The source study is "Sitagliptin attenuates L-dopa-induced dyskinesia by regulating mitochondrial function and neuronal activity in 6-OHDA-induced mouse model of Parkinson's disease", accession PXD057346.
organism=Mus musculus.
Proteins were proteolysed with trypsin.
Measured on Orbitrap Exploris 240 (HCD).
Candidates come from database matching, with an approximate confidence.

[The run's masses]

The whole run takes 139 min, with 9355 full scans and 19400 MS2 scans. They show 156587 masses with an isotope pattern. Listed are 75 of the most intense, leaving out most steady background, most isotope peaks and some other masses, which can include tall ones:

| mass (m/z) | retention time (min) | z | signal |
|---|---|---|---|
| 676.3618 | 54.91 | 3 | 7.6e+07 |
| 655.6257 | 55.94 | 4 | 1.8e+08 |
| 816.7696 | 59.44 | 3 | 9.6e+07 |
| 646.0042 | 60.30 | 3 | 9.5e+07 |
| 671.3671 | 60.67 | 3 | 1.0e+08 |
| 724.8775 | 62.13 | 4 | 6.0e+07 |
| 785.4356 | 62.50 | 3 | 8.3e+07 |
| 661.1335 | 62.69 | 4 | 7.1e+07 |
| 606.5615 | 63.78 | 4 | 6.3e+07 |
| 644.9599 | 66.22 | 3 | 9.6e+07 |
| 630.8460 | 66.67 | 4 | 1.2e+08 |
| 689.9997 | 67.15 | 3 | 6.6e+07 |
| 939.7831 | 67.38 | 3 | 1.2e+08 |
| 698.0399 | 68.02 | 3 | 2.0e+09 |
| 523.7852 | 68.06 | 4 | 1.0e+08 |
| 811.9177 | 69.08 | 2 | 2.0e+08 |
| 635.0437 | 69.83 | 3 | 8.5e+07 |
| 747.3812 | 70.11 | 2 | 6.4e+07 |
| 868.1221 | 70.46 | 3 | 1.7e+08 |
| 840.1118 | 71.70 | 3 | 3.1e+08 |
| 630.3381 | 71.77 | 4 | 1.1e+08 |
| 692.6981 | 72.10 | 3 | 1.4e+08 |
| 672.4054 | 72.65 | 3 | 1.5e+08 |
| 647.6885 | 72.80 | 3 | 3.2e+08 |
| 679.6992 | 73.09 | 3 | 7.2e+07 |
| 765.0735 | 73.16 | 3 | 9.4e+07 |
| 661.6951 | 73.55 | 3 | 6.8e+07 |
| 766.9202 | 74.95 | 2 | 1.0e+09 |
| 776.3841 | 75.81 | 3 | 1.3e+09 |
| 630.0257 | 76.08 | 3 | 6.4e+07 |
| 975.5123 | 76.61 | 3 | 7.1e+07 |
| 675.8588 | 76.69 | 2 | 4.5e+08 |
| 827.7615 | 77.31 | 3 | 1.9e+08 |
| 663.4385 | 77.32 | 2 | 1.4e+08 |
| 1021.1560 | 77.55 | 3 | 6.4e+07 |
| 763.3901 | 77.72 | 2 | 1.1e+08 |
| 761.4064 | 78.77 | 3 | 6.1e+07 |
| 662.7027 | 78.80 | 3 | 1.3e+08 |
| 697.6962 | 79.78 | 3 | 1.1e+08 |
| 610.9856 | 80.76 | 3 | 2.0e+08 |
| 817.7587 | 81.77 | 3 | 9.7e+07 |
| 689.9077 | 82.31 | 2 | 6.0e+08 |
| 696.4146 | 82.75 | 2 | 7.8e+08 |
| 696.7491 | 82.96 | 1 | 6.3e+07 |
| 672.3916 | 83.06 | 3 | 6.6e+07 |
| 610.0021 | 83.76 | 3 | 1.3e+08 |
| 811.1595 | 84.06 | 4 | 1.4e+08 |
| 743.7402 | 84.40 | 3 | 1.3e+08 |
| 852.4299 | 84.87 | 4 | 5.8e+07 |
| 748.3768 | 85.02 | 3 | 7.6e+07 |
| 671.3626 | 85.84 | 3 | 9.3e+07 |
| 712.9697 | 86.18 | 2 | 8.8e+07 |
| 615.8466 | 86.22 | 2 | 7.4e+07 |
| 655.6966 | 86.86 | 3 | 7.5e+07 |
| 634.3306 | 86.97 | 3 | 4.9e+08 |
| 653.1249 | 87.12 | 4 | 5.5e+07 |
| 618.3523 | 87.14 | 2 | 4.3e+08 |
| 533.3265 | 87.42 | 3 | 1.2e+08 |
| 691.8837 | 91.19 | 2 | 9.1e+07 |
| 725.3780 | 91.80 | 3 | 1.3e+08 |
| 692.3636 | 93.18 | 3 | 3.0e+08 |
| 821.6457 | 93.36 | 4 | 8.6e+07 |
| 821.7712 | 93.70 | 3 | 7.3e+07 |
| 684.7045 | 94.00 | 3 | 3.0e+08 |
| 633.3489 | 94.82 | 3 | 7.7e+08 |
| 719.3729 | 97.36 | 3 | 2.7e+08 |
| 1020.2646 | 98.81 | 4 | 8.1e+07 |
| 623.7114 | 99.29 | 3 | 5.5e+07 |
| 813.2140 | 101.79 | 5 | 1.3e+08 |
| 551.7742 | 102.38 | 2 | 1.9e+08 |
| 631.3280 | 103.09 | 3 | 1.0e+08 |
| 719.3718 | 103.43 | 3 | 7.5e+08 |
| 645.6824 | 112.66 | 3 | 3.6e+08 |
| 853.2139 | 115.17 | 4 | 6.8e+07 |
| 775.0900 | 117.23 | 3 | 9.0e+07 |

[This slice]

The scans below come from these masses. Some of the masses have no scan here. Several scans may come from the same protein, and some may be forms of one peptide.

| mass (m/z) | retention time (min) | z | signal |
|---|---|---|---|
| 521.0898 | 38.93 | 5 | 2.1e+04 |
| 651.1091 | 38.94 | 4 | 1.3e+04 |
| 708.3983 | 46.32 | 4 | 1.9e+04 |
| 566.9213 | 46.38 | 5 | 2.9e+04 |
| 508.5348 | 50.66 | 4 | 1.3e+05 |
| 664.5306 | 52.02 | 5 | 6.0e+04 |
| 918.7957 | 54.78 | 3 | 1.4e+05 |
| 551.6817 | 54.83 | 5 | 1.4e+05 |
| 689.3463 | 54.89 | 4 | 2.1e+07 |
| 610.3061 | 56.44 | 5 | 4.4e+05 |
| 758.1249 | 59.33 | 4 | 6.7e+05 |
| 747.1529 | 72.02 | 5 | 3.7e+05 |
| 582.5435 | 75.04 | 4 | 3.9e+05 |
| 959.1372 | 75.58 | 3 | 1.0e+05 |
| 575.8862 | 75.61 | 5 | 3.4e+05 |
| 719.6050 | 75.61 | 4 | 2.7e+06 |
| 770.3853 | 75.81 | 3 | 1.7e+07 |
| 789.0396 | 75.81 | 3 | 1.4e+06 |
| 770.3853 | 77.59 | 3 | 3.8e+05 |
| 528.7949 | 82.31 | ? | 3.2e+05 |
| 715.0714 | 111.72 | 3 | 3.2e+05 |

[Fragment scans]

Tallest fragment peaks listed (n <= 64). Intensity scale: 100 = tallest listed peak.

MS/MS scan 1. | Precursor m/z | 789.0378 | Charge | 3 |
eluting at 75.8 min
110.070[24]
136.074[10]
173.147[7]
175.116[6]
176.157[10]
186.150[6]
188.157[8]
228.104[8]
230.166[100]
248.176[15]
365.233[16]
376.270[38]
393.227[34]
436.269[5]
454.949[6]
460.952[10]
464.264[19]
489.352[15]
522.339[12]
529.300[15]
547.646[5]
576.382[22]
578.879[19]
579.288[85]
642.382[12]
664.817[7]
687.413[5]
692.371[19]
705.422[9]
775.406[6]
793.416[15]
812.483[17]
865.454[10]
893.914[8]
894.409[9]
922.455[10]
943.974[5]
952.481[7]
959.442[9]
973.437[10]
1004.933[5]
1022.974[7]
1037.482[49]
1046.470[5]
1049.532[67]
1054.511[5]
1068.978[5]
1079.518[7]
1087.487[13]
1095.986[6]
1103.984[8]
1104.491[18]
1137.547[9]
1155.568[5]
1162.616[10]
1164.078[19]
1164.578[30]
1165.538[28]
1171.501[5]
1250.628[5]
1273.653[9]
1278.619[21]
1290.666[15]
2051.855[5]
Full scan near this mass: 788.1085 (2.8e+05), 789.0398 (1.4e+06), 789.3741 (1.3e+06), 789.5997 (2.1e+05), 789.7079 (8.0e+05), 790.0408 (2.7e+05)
Ion assignments: none made
Match: no reliable match

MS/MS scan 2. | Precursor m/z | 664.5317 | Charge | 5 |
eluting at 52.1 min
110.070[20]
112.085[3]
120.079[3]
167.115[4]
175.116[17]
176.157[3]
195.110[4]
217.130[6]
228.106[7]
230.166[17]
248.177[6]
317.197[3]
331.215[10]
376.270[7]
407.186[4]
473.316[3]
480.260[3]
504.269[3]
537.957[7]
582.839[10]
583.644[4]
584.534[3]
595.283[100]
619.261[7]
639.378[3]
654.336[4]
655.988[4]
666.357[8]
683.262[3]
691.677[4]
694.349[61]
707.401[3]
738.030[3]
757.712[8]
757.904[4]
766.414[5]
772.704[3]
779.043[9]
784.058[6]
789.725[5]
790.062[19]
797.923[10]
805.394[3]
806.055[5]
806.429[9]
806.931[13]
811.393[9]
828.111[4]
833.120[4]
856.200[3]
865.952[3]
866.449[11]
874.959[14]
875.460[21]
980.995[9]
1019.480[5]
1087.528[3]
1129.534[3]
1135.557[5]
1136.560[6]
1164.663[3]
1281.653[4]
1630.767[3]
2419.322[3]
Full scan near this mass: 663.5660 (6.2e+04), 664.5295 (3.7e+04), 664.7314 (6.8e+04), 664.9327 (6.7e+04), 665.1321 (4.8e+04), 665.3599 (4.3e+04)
Ion assignments: y1+ 175.12 | y2+ 331.22 | y10++ 757.90 | y11++ 806.43 | y11+++ 537.96 | y12++ 874.96 | y12+++ 583.64 | y14++ 981.00 | y14+++ 654.34 | b1+ 317.20 | b2+ 480.26 | b3+ 595.28 | b4+ 694.35 | y11-NH3++ 797.92 | y12-H2O++ 865.95 | y12-NH3++ 866.45 | a4+ 666.36 | int PP-CO 167.12 | int PP 195.11 | int PPM(+15.99)EPD 683.26 | H immonium 110.07 | R-NH3 immonium 112.09 | F immonium 120.08 | cleaved tag 230.17 | y11++ M+1 806.93 | y12++ M+1 875.46
Match: (+229.16)-SYDVPPPPM(+15.99)EPDHPFYSNISK(+229.16)DRR [90%]
Protein: Phosphoglycerate mutase 1 (Pgam1, Q9DBJ1)

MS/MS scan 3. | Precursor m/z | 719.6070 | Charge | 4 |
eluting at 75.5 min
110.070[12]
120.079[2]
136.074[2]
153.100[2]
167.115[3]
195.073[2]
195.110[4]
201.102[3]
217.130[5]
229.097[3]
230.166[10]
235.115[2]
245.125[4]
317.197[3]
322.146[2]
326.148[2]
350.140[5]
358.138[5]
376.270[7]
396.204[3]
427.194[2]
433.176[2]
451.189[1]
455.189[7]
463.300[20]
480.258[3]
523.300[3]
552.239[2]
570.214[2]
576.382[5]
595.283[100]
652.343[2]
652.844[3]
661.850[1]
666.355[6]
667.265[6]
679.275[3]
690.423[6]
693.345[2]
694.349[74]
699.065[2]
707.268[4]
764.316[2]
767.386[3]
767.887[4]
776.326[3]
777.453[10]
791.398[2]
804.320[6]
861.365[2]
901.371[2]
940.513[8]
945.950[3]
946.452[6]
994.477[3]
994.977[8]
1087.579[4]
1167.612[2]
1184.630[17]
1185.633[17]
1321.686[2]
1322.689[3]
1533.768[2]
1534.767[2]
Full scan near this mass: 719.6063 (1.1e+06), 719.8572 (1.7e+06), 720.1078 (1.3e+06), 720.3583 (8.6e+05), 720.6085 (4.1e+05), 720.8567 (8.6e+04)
Against scan 2, the neutral mass is about 443.22 Da lighter. Shared peaks include scan 2's b1+, b2+, b3+ and b4+.
Ion assignments: y1+ 376.27 | y2+ 463.30 | y3+ 576.38 | y4+ 690.42 | y5+ 777.45 | y6+ 940.51 | y7+ 1087.58 | y8+ 1184.63 | y9+ 1321.69 | y11+ 1533.77 | y11++ 767.39 | y14++ 945.95 | y15++ 994.48 | b1+ 317.20 | b2+ 480.26 | b3+ 595.28 | b4+ 694.35 | b5+ 791.40 | y8-NH3+ 1167.61 | y9-H2O++ 652.34 | a4+ 666.36 | int PP-CO 167.12 | int PP 195.11 | int PM-CO 201.10 | int PF-CO 217.13 | int PM 229.10 | int HP 235.12 | int PF 245.13 | int PPM 326.15 | int PDH 350.14 | int PME 358.14 | int PPME 455.19 | int PPPME 552.24 | int PMEPD 570.21 | int PPMEPD 667.27 | int PMEPDH 707.27 | H immonium 110.07 | F immonium 120.08 | Y immonium 136.07 | cleaved tag 230.17 | y9-H2O++ M+1 652.84 | y11++ M+1 767.89 | y14++ M+1 946.45 | y8+ M+1 1185.63 | y9+ M+1 1322.69 | y11+ M+1 1534.77
Match: (+229.16)-SYDVPPPPMEPDHPFYSNISK(+229.16) [99%]
Protein: Phosphoglycerate mutase 1 (Pgam1, Q9DBJ1)

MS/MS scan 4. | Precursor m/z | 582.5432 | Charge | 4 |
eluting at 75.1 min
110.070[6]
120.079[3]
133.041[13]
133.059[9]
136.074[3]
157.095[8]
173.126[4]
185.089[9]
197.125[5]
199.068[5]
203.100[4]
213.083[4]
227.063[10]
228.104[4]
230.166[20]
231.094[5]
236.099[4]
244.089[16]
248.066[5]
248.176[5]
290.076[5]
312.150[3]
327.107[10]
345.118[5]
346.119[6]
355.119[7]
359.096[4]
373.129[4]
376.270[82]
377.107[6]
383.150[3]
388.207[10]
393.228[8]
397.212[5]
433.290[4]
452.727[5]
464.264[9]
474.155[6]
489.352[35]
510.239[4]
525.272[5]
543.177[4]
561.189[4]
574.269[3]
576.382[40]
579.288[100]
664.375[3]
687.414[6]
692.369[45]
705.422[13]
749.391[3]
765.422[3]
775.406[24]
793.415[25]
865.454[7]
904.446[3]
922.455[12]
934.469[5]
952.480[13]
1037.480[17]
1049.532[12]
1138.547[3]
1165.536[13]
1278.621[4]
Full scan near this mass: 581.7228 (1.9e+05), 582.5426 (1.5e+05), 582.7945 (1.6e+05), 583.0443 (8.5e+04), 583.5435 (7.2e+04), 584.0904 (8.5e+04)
Ion assignments: y1+ 376.27 | y2+ 489.35 | y3+ 576.38 | y4+ 705.42 | y5+ 865.45 | y6+ 952.48 | y7+ 1049.53 | y7++ 525.27 | b1+ 393.23 | b2+ 464.26 | b3+ 579.29 | b4+ 692.37 | b5+ 793.42 | b6+ 922.46 | b7+ 1037.48 | b8+ 1165.54 | b9+ 1278.62 | y4-H2O+ 687.41 | y6-H2O+ 934.47 | b5-H2O+ 775.41 | b6-H2O+ 904.45 | a4+ 664.38 | a5+ 765.42 | int PS-CO 157.10 | int PS 185.09 | int TE-CO 203.10 | int TE-H2O 213.08 | int TE 231.09 | int DQ 244.09 | int SC(+57.02) 248.07 | int C(+57.02)E 290.08 | int PSC(+57.02)-H2O 327.11 | int PSC(+57.02) 345.12 | int TED 346.12 | int EDQ-H2O 355.12 | int SC(+57.02)E-H2O 359.10 | int EDQ 373.13 | int SC(+57.02)E 377.11 | int PSC(+57.02)E 474.16 | int PSC(+57.02)ES 561.19 | C(cam) immonium 133.04 | Y immonium 136.07 | cleaved tag 230.17
Match: (+229.16)-YADLTEDQLPSC(+57.02)ESLK(+229.16) [99%]
Protein: Phosphoglycerate mutase 1 (Pgam1, Q9DBJ1)

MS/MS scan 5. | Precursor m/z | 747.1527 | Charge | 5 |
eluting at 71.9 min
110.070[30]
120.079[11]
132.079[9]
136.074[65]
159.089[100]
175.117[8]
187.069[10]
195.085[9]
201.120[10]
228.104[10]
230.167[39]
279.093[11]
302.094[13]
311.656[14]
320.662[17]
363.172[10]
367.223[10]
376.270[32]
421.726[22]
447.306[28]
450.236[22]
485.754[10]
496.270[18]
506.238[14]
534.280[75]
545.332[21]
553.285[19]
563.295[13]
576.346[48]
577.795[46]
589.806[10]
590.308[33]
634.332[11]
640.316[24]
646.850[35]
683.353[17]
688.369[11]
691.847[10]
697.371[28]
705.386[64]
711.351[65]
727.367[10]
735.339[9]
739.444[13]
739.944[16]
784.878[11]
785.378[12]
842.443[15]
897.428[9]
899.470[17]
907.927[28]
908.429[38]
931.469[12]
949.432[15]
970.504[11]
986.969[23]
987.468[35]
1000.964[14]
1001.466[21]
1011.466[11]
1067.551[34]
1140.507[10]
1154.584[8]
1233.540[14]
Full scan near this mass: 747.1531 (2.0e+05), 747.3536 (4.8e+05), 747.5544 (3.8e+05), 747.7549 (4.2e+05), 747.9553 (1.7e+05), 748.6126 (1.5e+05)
Ion assignments: y1+ 376.27 | y2+ 447.31 | y3+ 576.35 | y4+ 705.39 | y5+ 842.44 | y5++ 421.73 | y6+ 899.47 | y6++ 450.24 | y7+ 970.50 | y7++ 485.75 | y8+ 1067.55 | y8++ 534.28 | y9+ 1154.58 | y9++ 577.80 | y10++ 634.33 | y11++ 691.85 | y12++ 727.37 | y13++ 784.88 | b1+ 367.22 | b3+ 553.29 | b4+ 640.32 | b4++ 320.66 | b5+ 711.35 | b6+ 897.43 | b7+ 1011.47 | b7++ 506.24 | b14++ 907.93 | b15++ 1000.96 | b4-H2O++ 311.66 | a5+ 683.35 | int GE 187.07 | int GH 195.09 | int LS 201.12 | int YD 279.09 | int DAD 302.09 | int PAGH 363.17 | H immonium 110.07 | F immonium 120.08 | Y immonium 136.07 | W immonium 159.09 | cleaved tag 230.17 | y13++ M+1 785.38 | b14++ M+1 908.43 | b15++ M+1 1001.47
Match: (+229.16)-HGESAWNLENRFSGWYDADLSPAGHEEAK(+229.16) [99%]
Protein: Phosphoglycerate mutase 1 (Pgam1, Q9DBJ1)

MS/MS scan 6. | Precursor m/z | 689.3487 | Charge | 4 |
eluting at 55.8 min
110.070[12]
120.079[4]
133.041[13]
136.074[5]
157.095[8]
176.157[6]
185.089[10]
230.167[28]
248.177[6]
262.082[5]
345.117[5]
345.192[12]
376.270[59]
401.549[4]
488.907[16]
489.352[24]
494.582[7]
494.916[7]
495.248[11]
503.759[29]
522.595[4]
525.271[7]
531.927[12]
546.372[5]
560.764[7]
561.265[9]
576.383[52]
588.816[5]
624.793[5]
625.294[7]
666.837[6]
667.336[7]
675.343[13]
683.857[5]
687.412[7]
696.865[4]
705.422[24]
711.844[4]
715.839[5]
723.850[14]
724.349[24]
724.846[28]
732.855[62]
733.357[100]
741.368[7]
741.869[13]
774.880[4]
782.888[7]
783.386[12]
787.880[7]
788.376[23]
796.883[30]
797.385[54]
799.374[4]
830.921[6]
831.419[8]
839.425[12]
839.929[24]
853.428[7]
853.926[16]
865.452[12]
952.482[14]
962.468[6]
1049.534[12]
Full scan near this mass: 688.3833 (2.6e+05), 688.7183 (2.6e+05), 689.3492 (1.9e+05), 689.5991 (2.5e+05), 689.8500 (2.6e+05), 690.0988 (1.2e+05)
Compared with scan 4, the neutral mass is about 427.22 Da heavier. The peaks in common include that scan's y1+, y2+, y3+, y4+, y5+, y6+, y7+ and y7++.
Ion assignments: y1+ 376.27 | y2+ 489.35 | y3+ 576.38 | y4+ 705.42 | y5+ 865.45 | y6+ 952.48 | y7+ 1049.53 | y7++ 525.27 | b1+ 345.19 | b6++ 503.76 | b9++ 675.34 | b10++ 732.86 | b10+++ 488.91 | b11++ 796.88 | b12++ 853.43 | y4-H2O+ 687.41 | b6-NH3++ 495.25 | b9-NH3++ 666.84 | b10-H2O++ 723.85 | b10-NH3++ 724.35 | b11-H2O++ 787.88 | b11-NH3++ 788.38 | int PS-CO 157.10 | int PS 185.09 | int PSC(+57.02) 345.12 | C(cam) immonium 133.04 | Y immonium 136.07 | cleaved tag 230.17 | b9-NH3++ M+1 667.34 | b10-NH3++ M+1 724.85 | b10++ M+1 733.36 | b11++ M+1 797.39
Match: (+229.16)-DRRYADLTEDQLPSC(+57.02)ESLK(+229.16) [99%]
Protein: Phosphoglycerate mutase 1 (Pgam1, Q9DBJ1)

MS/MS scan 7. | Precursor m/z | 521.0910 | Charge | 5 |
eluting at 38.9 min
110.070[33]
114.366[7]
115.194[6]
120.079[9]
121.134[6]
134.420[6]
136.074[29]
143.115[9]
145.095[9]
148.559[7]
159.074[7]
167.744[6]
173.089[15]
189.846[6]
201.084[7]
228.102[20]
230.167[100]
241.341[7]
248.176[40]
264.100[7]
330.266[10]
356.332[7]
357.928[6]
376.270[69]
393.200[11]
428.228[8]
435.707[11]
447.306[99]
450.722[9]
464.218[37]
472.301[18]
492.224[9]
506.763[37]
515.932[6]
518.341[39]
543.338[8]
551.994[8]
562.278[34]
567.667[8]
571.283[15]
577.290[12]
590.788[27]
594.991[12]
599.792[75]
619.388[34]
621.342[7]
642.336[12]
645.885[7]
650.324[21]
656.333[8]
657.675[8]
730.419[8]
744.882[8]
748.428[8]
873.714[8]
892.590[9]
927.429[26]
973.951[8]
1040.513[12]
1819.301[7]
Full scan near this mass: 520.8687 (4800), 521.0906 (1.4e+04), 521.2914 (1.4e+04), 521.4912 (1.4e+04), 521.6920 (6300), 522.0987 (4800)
Ion assignments: y1+ 376.27 | y2+ 447.31 | y3+ 518.34 | y4+ 619.39 | y5+ 748.43 | y8++ 645.89 | b5+ 650.32 | b7++ 435.71 | b8+ 927.43 | b8++ 464.22 | b9+ 1040.51 | b10++ 571.28 | b11++ 599.79 | b12++ 656.33 | b14+++ 594.99 | y5-H2O+ 730.42 | b10-H2O++ 562.28 | b11-H2O++ 590.79 | int TA-CO 145.10 | int TG 159.07 | int TA 173.09 | int AE 201.08 | int NK(+229.16) 472.30 | int NK(+229.16)A 543.34 | H immonium 110.07 | Y immonium 136.07 | cleaved tag 230.17
Match: LNERHYGGLTGLNK(+229.16)AETAAK(+229.16) [99%]
Protein: Phosphoglycerate mutase 1 (Pgam1, Q9DBJ1) (or a close relative)

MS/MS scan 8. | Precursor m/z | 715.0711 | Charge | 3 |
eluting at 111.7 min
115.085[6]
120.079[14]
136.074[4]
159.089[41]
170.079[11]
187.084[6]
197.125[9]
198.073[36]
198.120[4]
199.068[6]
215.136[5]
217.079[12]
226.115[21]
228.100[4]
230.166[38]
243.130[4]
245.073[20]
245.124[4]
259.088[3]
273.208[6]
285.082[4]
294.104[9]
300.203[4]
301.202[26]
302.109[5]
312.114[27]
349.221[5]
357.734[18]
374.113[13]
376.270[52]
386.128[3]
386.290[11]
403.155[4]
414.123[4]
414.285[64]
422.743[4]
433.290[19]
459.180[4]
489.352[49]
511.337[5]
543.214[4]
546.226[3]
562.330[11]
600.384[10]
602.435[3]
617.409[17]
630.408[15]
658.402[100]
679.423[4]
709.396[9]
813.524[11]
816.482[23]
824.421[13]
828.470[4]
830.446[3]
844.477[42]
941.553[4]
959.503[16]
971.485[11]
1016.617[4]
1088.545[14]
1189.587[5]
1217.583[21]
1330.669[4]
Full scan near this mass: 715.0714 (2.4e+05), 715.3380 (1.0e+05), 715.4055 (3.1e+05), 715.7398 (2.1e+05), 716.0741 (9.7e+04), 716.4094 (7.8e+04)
Ion assignments: y1+ 376.27 | y2+ 489.35 | y3+ 617.41 | y4++ 357.73 | y5+ 813.52 | b1+ 301.20 | b2+ 414.29 | b3+ 511.34 | b4+ 658.40 | b5+ 844.48 | b6+ 959.50 | b7+ 1088.55 | b8+ 1217.58 | b9+ 1330.67 | y3-NH3+ 600.38 | y4-NH3++ 349.22 | a1+ 273.21 | a2+ 386.29 | a4+ 630.41 | a5+ 816.48 | a8+ 1189.59 | precursor-NH3+++ 709.40 | int VP 197.13 | int PQ-CO 198.12 | int EI-CO 215.14 | int N(+0.98)E-CO 217.08 | int PQ 226.12 | int EI 243.13 | int N(+0.98)E 245.07 | int PF 245.12 | int EE 259.09 | int WN(+0.98) 302.11 | int N(+0.98)EE 374.11 | int PFWN(+0.98) 546.23 | F immonium 120.08 | W immonium 159.09 | cleaved tag 230.17
Match: (+229.16)-ALPFWN(+0.98)EEIVPQIK(+229.16) [99%]
Protein: Phosphoglycerate mutase 1 (Pgam1, Q9DBJ1)

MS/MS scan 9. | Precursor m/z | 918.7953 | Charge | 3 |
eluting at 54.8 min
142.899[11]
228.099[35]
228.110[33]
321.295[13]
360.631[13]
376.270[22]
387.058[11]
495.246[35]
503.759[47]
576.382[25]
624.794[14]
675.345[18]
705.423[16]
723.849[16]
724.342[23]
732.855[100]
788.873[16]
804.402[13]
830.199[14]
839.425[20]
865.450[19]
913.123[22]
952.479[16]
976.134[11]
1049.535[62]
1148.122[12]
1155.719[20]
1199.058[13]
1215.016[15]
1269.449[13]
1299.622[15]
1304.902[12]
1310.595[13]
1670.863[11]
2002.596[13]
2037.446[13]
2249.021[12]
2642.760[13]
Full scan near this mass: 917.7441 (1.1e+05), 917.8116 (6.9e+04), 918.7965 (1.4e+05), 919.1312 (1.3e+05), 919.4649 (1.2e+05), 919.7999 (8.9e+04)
The same neutral mass as scan 6, at another charge. Recurring here: that scan's b9++, b10++, y1+, y3+, y4+, y5+, y6+ and y7+.
Ion assignments: y1+ 376.27 | y3+ 576.38 | y4+ 705.42 | y5+ 865.45 | y6+ 952.48 | y7+ 1049.54 | b6++ 503.76 | b9++ 675.35 | b10++ 732.86 | b6-NH3++ 495.25 | b10-H2O++ 723.85 | b10-NH3++ 724.34 | precursor-NH3+++ 913.12
Match: (+229.16)-DRRYADLTEDQLPSC(+57.02)ESLK(+229.16) [99%]
Protein: Phosphoglycerate mutase 1 (Pgam1, Q9DBJ1)

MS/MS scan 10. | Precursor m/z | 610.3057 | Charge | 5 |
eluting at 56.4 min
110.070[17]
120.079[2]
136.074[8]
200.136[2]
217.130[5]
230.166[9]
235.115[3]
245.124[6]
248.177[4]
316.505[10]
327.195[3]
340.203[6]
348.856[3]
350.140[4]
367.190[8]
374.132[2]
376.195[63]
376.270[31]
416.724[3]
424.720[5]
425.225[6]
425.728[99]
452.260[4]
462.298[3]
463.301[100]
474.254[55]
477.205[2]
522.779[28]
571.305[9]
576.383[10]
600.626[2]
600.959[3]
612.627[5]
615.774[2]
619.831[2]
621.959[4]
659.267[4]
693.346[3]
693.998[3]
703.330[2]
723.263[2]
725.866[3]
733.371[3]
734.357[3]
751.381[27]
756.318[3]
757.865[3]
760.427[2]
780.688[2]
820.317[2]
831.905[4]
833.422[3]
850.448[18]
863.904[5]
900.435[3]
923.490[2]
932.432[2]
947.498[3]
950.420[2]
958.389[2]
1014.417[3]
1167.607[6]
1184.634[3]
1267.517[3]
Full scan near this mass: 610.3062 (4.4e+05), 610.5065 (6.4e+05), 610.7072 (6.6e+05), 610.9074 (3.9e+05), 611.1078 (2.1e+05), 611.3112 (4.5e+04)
Compared with scan 3, the neutral mass is about 172.09 Da heavier. The peaks in common include that scan's y1+, y2+, y3+ and y8+.
Ion assignments: y1+ 376.27 | y2+ 463.30 | y3+ 576.38 | y8+ 1184.63 | y12++ 831.91 | b4+ 751.38 | b4++ 376.20 | b5+ 850.45 | b5++ 425.73 | b6+ 947.50 | b6++ 474.25 | b7++ 522.78 | b8++ 571.31 | b9++ 619.83 | b10++ 693.35 | b11++ 757.87 | b13++ 863.90 | b14++ 932.43 | b14+++ 621.96 | b16+++ 703.33 | y5-NH3+ 760.43 | y6-NH3+ 923.49 | y8-NH3+ 1167.61 | b4-H2O+ 733.37 | b4-NH3+ 734.36 | b4-H2O++ 367.19 | b5-NH3+ 833.42 | b5-H2O++ 416.72 | int PF-CO 217.13 | int HP 235.12 | int PF 245.12 | int PDH 350.14 | int PM(+15.99)E 374.13 | int PM(+15.99)EPDH 723.26 | H immonium 110.07 | F immonium 120.08 | Y immonium 136.07 | cleaved tag 230.17
Match: (+229.16)-RSYDVPPPPM(+15.99)EPDHPFYSNISK(+229.16) [99%]
Protein: Phosphoglycerate mutase 1 (Pgam1, Q9DBJ1)

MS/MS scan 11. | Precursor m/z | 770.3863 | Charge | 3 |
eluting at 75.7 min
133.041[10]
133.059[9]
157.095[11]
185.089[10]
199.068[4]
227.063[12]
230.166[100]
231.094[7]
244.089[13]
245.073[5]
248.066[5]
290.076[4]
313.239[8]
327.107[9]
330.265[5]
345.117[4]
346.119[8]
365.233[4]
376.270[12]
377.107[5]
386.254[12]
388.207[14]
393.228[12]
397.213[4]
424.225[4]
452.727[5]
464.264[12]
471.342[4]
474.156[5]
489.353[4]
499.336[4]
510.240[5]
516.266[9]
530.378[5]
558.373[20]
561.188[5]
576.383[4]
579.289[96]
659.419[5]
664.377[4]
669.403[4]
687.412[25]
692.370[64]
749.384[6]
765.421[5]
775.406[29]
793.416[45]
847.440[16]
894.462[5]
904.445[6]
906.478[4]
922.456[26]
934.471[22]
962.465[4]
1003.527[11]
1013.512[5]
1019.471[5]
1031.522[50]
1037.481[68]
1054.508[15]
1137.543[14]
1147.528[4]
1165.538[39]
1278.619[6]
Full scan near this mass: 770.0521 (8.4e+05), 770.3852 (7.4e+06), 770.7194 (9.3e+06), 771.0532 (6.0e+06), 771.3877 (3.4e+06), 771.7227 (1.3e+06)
Compared with scan 4, the neutral mass is about 18.01 Da lighter. Shared peaks include scan 4's b4+, b5+, b6+, b7+, b8+, b9+, y1+ and y2+. Moved by the same mass: that scan's y3+ to 558.37, y4+ to 687.41, y5+ to 847.44, y6+ to 934.47, y7+ to 1031.52.
Ion assignments: y1+ 376.27 | y2+ 489.35 | y3+ 558.37 | y4+ 687.41 | y5+ 847.44 | y5++ 424.23 | y6+ 934.47 | y7+ 1031.52 | y7++ 516.27 | b1+ 393.23 | b2+ 464.26 | b3+ 579.29 | b4+ 692.37 | b5+ 793.42 | b6+ 922.46 | b7+ 1037.48 | b8+ 1165.54 | b9+ 1278.62 | y2-H2O+ 471.34 | y4-H2O+ 669.40 | y7-H2O+ 1013.51 | b5-H2O+ 775.41 | b6-H2O+ 904.45 | b7-H2O+ 1019.47 | b8-H2O+ 1147.53 | a1+ 365.23 | a4+ 664.38 | a5+ 765.42 | a6+ 894.46 | a8+ 1137.54 | int PS-CO 157.10 | int PS 185.09 | int ES(-18.01) 199.07 | int ED-H2O 227.06 | int TE 231.09 | int DQ 244.09 | int ED 245.07 | int SC(+57.02) 248.07 | int C(+57.02)E 290.08 | int PSC(+57.02)-H2O 327.11 | int PSC(+57.02) 345.12 | int TED 346.12 | int SC(+57.02)E 377.11 | int PSC(+57.02)E 474.16 | C(cam) immonium 133.04 | cleaved tag 230.17
Match: (+229.16)-YADLTEDQLPSC(+57.02)ES(-18.01)LK(+229.16) [80%] / (+229.16)-YADLTEDQLPSC(+57.02)E(-18.01)SLK(+229.16) [5%]
Localization is not certain.
Protein: Phosphoglycerate mutase 1 (Pgam1, Q9DBJ1)

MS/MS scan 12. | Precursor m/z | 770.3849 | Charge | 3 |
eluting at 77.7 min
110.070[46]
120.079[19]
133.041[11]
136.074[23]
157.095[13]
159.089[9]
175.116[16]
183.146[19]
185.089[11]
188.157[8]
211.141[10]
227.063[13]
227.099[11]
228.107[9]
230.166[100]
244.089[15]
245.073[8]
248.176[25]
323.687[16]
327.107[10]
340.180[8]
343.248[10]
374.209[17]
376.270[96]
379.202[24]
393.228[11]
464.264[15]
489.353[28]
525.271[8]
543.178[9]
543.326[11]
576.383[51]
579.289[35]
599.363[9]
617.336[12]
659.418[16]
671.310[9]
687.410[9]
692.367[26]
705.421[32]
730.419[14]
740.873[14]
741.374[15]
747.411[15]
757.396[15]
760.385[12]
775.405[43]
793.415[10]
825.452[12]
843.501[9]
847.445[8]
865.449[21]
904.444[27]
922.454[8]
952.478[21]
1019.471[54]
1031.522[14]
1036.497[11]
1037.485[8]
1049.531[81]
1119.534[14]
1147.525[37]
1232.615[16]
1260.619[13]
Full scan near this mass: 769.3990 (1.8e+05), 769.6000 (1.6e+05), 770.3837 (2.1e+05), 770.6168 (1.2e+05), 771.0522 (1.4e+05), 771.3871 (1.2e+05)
Ion assignments: none made
Match: unidentified

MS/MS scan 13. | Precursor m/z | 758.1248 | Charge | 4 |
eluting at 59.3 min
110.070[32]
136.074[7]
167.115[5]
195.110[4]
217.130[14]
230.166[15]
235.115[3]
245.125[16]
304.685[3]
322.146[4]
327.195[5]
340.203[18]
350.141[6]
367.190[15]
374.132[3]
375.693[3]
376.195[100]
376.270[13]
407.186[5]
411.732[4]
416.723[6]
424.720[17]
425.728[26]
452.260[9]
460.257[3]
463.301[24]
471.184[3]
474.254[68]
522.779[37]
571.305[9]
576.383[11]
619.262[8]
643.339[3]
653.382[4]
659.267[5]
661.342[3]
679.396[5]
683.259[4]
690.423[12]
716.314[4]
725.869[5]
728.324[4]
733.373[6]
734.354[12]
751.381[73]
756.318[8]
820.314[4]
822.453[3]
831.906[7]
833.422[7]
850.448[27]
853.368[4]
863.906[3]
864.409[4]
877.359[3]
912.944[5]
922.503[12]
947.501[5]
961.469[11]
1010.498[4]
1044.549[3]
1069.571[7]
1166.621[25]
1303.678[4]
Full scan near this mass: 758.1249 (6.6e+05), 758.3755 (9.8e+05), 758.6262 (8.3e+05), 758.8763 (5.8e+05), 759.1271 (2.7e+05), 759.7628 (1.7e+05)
Relative to scan 10, the neutral mass is about 18.02 Da lighter. The peaks in common include that scan's b6+, b6++, b7++, b8++, b13++, y1+, y2+ and y3+. Shifted by that mass: scan 10's y8+ to 1166.62.
Ion assignments: y1+ 376.27 | y2+ 463.30 | y3+ 576.38 | y4+ 690.42 | y6+ 922.50 | y7+ 1069.57 | y8+ 1166.62 | y9+ 1303.68 | b4+ 751.38 | b4++ 376.20 | b5+ 850.45 | b5++ 425.73 | b6+ 947.50 | b6++ 474.25 | b7+ 1044.55 | b7++ 522.78 | b8++ 571.31 | b13++ 863.91 | y9-H2O++ 643.34 | b4-H2O+ 733.37 | b4-NH3+ 734.35 | b4-H2O++ 367.19 | b5-NH3+ 833.42 | b5-H2O++ 416.72 | a5+ 822.45 | precursor+++ 1010.50 | int PP-CO 167.12 | int PP 195.11 | int PF-CO 217.13 | int HP 235.12 | int PF 245.13 | int PDH 350.14 | int PM(+15.99)E 374.13 | int PPM(+15.99)E 471.18 | int PPM(+15.99)EPD 683.26 | H immonium 110.07 | Y immonium 136.07 | cleaved tag 230.17 | b13++ M+1 864.41
Match: (+229.16)-RSYDVPPPPM(+15.99)EPDHPFYS(-18.01)NISK(+229.16) [85%]
Protein: Phosphoglycerate mutase 1 (Pgam1, Q9DBJ1)

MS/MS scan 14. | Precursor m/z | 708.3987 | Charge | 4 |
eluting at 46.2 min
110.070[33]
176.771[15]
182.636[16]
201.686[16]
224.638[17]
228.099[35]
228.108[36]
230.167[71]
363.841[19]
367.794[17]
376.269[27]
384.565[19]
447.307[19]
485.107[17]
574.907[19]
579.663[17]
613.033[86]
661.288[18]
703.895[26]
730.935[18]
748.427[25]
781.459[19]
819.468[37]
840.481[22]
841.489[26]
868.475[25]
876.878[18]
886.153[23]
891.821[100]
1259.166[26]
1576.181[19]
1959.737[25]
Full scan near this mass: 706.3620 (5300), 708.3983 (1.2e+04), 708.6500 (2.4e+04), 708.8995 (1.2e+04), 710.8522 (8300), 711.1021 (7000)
Compared with scan 7, this peptide measures about 229.15 Da heavier. Recurring here: that scan's y1+, y2+ and y5+.
Ion assignments: y1+ 376.27 | y2+ 447.31 | y5+ 748.43 | y6+ 819.47 | y10++ 730.94 | y11++ 781.46 | precursor-H2O++++ 703.90 | H immonium 110.07 | cleaved tag 230.17
Match: (+229.16)-LNERHYGGLTGLNK(+229.16)AETAAK(+229.16) [90%]
Protein: Phosphoglycerate mutase 1 (Pgam1, Q9DBJ1) (or a close relative)

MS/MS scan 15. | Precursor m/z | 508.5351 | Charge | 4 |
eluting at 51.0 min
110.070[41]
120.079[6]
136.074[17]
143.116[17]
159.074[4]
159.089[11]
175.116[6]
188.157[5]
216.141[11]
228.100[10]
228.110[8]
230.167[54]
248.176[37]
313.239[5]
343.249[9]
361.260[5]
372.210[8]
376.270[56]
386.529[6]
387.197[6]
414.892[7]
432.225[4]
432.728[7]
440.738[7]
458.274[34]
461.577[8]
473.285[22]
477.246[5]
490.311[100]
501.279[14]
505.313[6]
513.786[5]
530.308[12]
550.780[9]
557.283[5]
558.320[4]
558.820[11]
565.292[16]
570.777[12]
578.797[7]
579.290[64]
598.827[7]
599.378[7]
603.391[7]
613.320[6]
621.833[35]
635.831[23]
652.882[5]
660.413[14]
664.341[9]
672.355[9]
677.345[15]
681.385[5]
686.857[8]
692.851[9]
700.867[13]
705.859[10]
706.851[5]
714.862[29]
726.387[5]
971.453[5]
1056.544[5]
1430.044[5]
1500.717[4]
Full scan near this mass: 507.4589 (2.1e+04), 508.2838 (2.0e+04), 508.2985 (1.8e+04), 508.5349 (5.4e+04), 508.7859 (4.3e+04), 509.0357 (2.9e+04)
Ion assignments: y1+ 376.27 | y2+ 490.31 | y3+ 603.39 | y4+ 660.41 | b1+ 343.25 | b2+ 458.27 | b4++ 372.21 | b5++ 440.74 | b7++ 550.78 | b8++ 579.29 | b8+++ 386.53 | b9++ 635.83 | b11++ 714.86 | y2-NH3+ 473.29 | b4-NH3+ 726.39 | b5-NH3++ 432.23 | b8-NH3++ 570.78 | b10-H2O++ 677.35 | b11-H2O++ 705.86 | int TG 159.07 | H immonium 110.07 | Y immonium 136.07 | cleaved tag 230.17
Match: (+229.16)-LN(+0.98)ERHYGGLTGLNK(+229.16) [99%]
Protein: Phosphoglycerate mutase 1 (Pgam1, Q9DBJ1) (or a close relative)

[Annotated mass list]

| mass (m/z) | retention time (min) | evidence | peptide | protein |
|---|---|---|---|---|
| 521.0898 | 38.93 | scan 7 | LNERHYGGLTGLNK(+229.16)AETAAK(+229.16) | Pgam1 (or a close relative) |
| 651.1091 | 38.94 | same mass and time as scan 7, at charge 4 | LNERHYGGLTGLNK(+229.16)AETAAK(+229.16) | Pgam1 (or a close relative) |
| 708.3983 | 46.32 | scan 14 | (+229.16)-LNERHYGGLTGLNK(+229.16)AETAAK(+229.16) | Pgam1 (or a close relative) |
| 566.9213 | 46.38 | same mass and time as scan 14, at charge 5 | (+229.16)-LNERHYGGLTGLNK(+229.16)AETAAK(+229.16) | Pgam1 (or a close relative) |
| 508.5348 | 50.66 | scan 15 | (+229.16)-LN(+0.98)ERHYGGLTGLNK(+229.16) | Pgam1 (or a close relative) |
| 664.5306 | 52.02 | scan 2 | (+229.16)-SYDVPPPPM(+15.99)EPDHPFYSNISK(+229.16)DRR | Pgam1 |
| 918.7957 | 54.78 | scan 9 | (+229.16)-DRRYADLTEDQLPSC(+57.02)ESLK(+229.16) | Pgam1 |
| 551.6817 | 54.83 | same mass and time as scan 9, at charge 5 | (+229.16)-DRRYADLTEDQLPSC(+57.02)ESLK(+229.16) | Pgam1 |
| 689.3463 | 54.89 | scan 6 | (+229.16)-DRRYADLTEDQLPSC(+57.02)ESLK(+229.16) | Pgam1 |
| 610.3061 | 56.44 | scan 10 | (+229.16)-RSYDVPPPPM(+15.99)EPDHPFYSNISK(+229.16) | Pgam1 |
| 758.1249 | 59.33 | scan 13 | (+229.16)-RSYDVPPPPM(+15.99)EPDHPFYS(-18.01)NISK(+229.16) | Pgam1 |
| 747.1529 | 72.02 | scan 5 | (+229.16)-HGESAWNLENRFSGWYDADLSPAGHEEAK(+229.16) | Pgam1 |
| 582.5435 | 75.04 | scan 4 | (+229.16)-YADLTEDQLPSC(+57.02)ESLK(+229.16) | Pgam1 |
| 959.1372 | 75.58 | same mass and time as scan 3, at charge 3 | (+229.16)-SYDVPPPPMEPDHPFYSNISK(+229.16) | Pgam1 |
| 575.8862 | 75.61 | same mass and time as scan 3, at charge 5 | (+229.16)-SYDVPPPPMEPDHPFYSNISK(+229.16) | Pgam1 |
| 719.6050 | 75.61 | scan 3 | (+229.16)-SYDVPPPPMEPDHPFYSNISK(+229.16) | Pgam1 |
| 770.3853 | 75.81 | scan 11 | (+229.16)-YADLTEDQLPSC(+57.02)ES(-18.01)LK(+229.16) (site uncertain) | Pgam1 |
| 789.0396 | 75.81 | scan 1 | unknown | - |
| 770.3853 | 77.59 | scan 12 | unknown | - |
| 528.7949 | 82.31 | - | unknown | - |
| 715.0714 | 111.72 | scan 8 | (+229.16)-ALPFWN(+0.98)EEIVPQIK(+229.16) | Pgam1 |

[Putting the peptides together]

- Scans 2, 3, 4, 5, 6, 7, 8, 9, 10, 11, 13, 14 and 15: 9 peptides of Phosphoglycerate mutase 1 (Pgam1, Q9DBJ1). These scans cover residues 11-39, 87-106, 117-157 and 163-176 of its 254 residues. 2 of the peptides could also come from a close relative.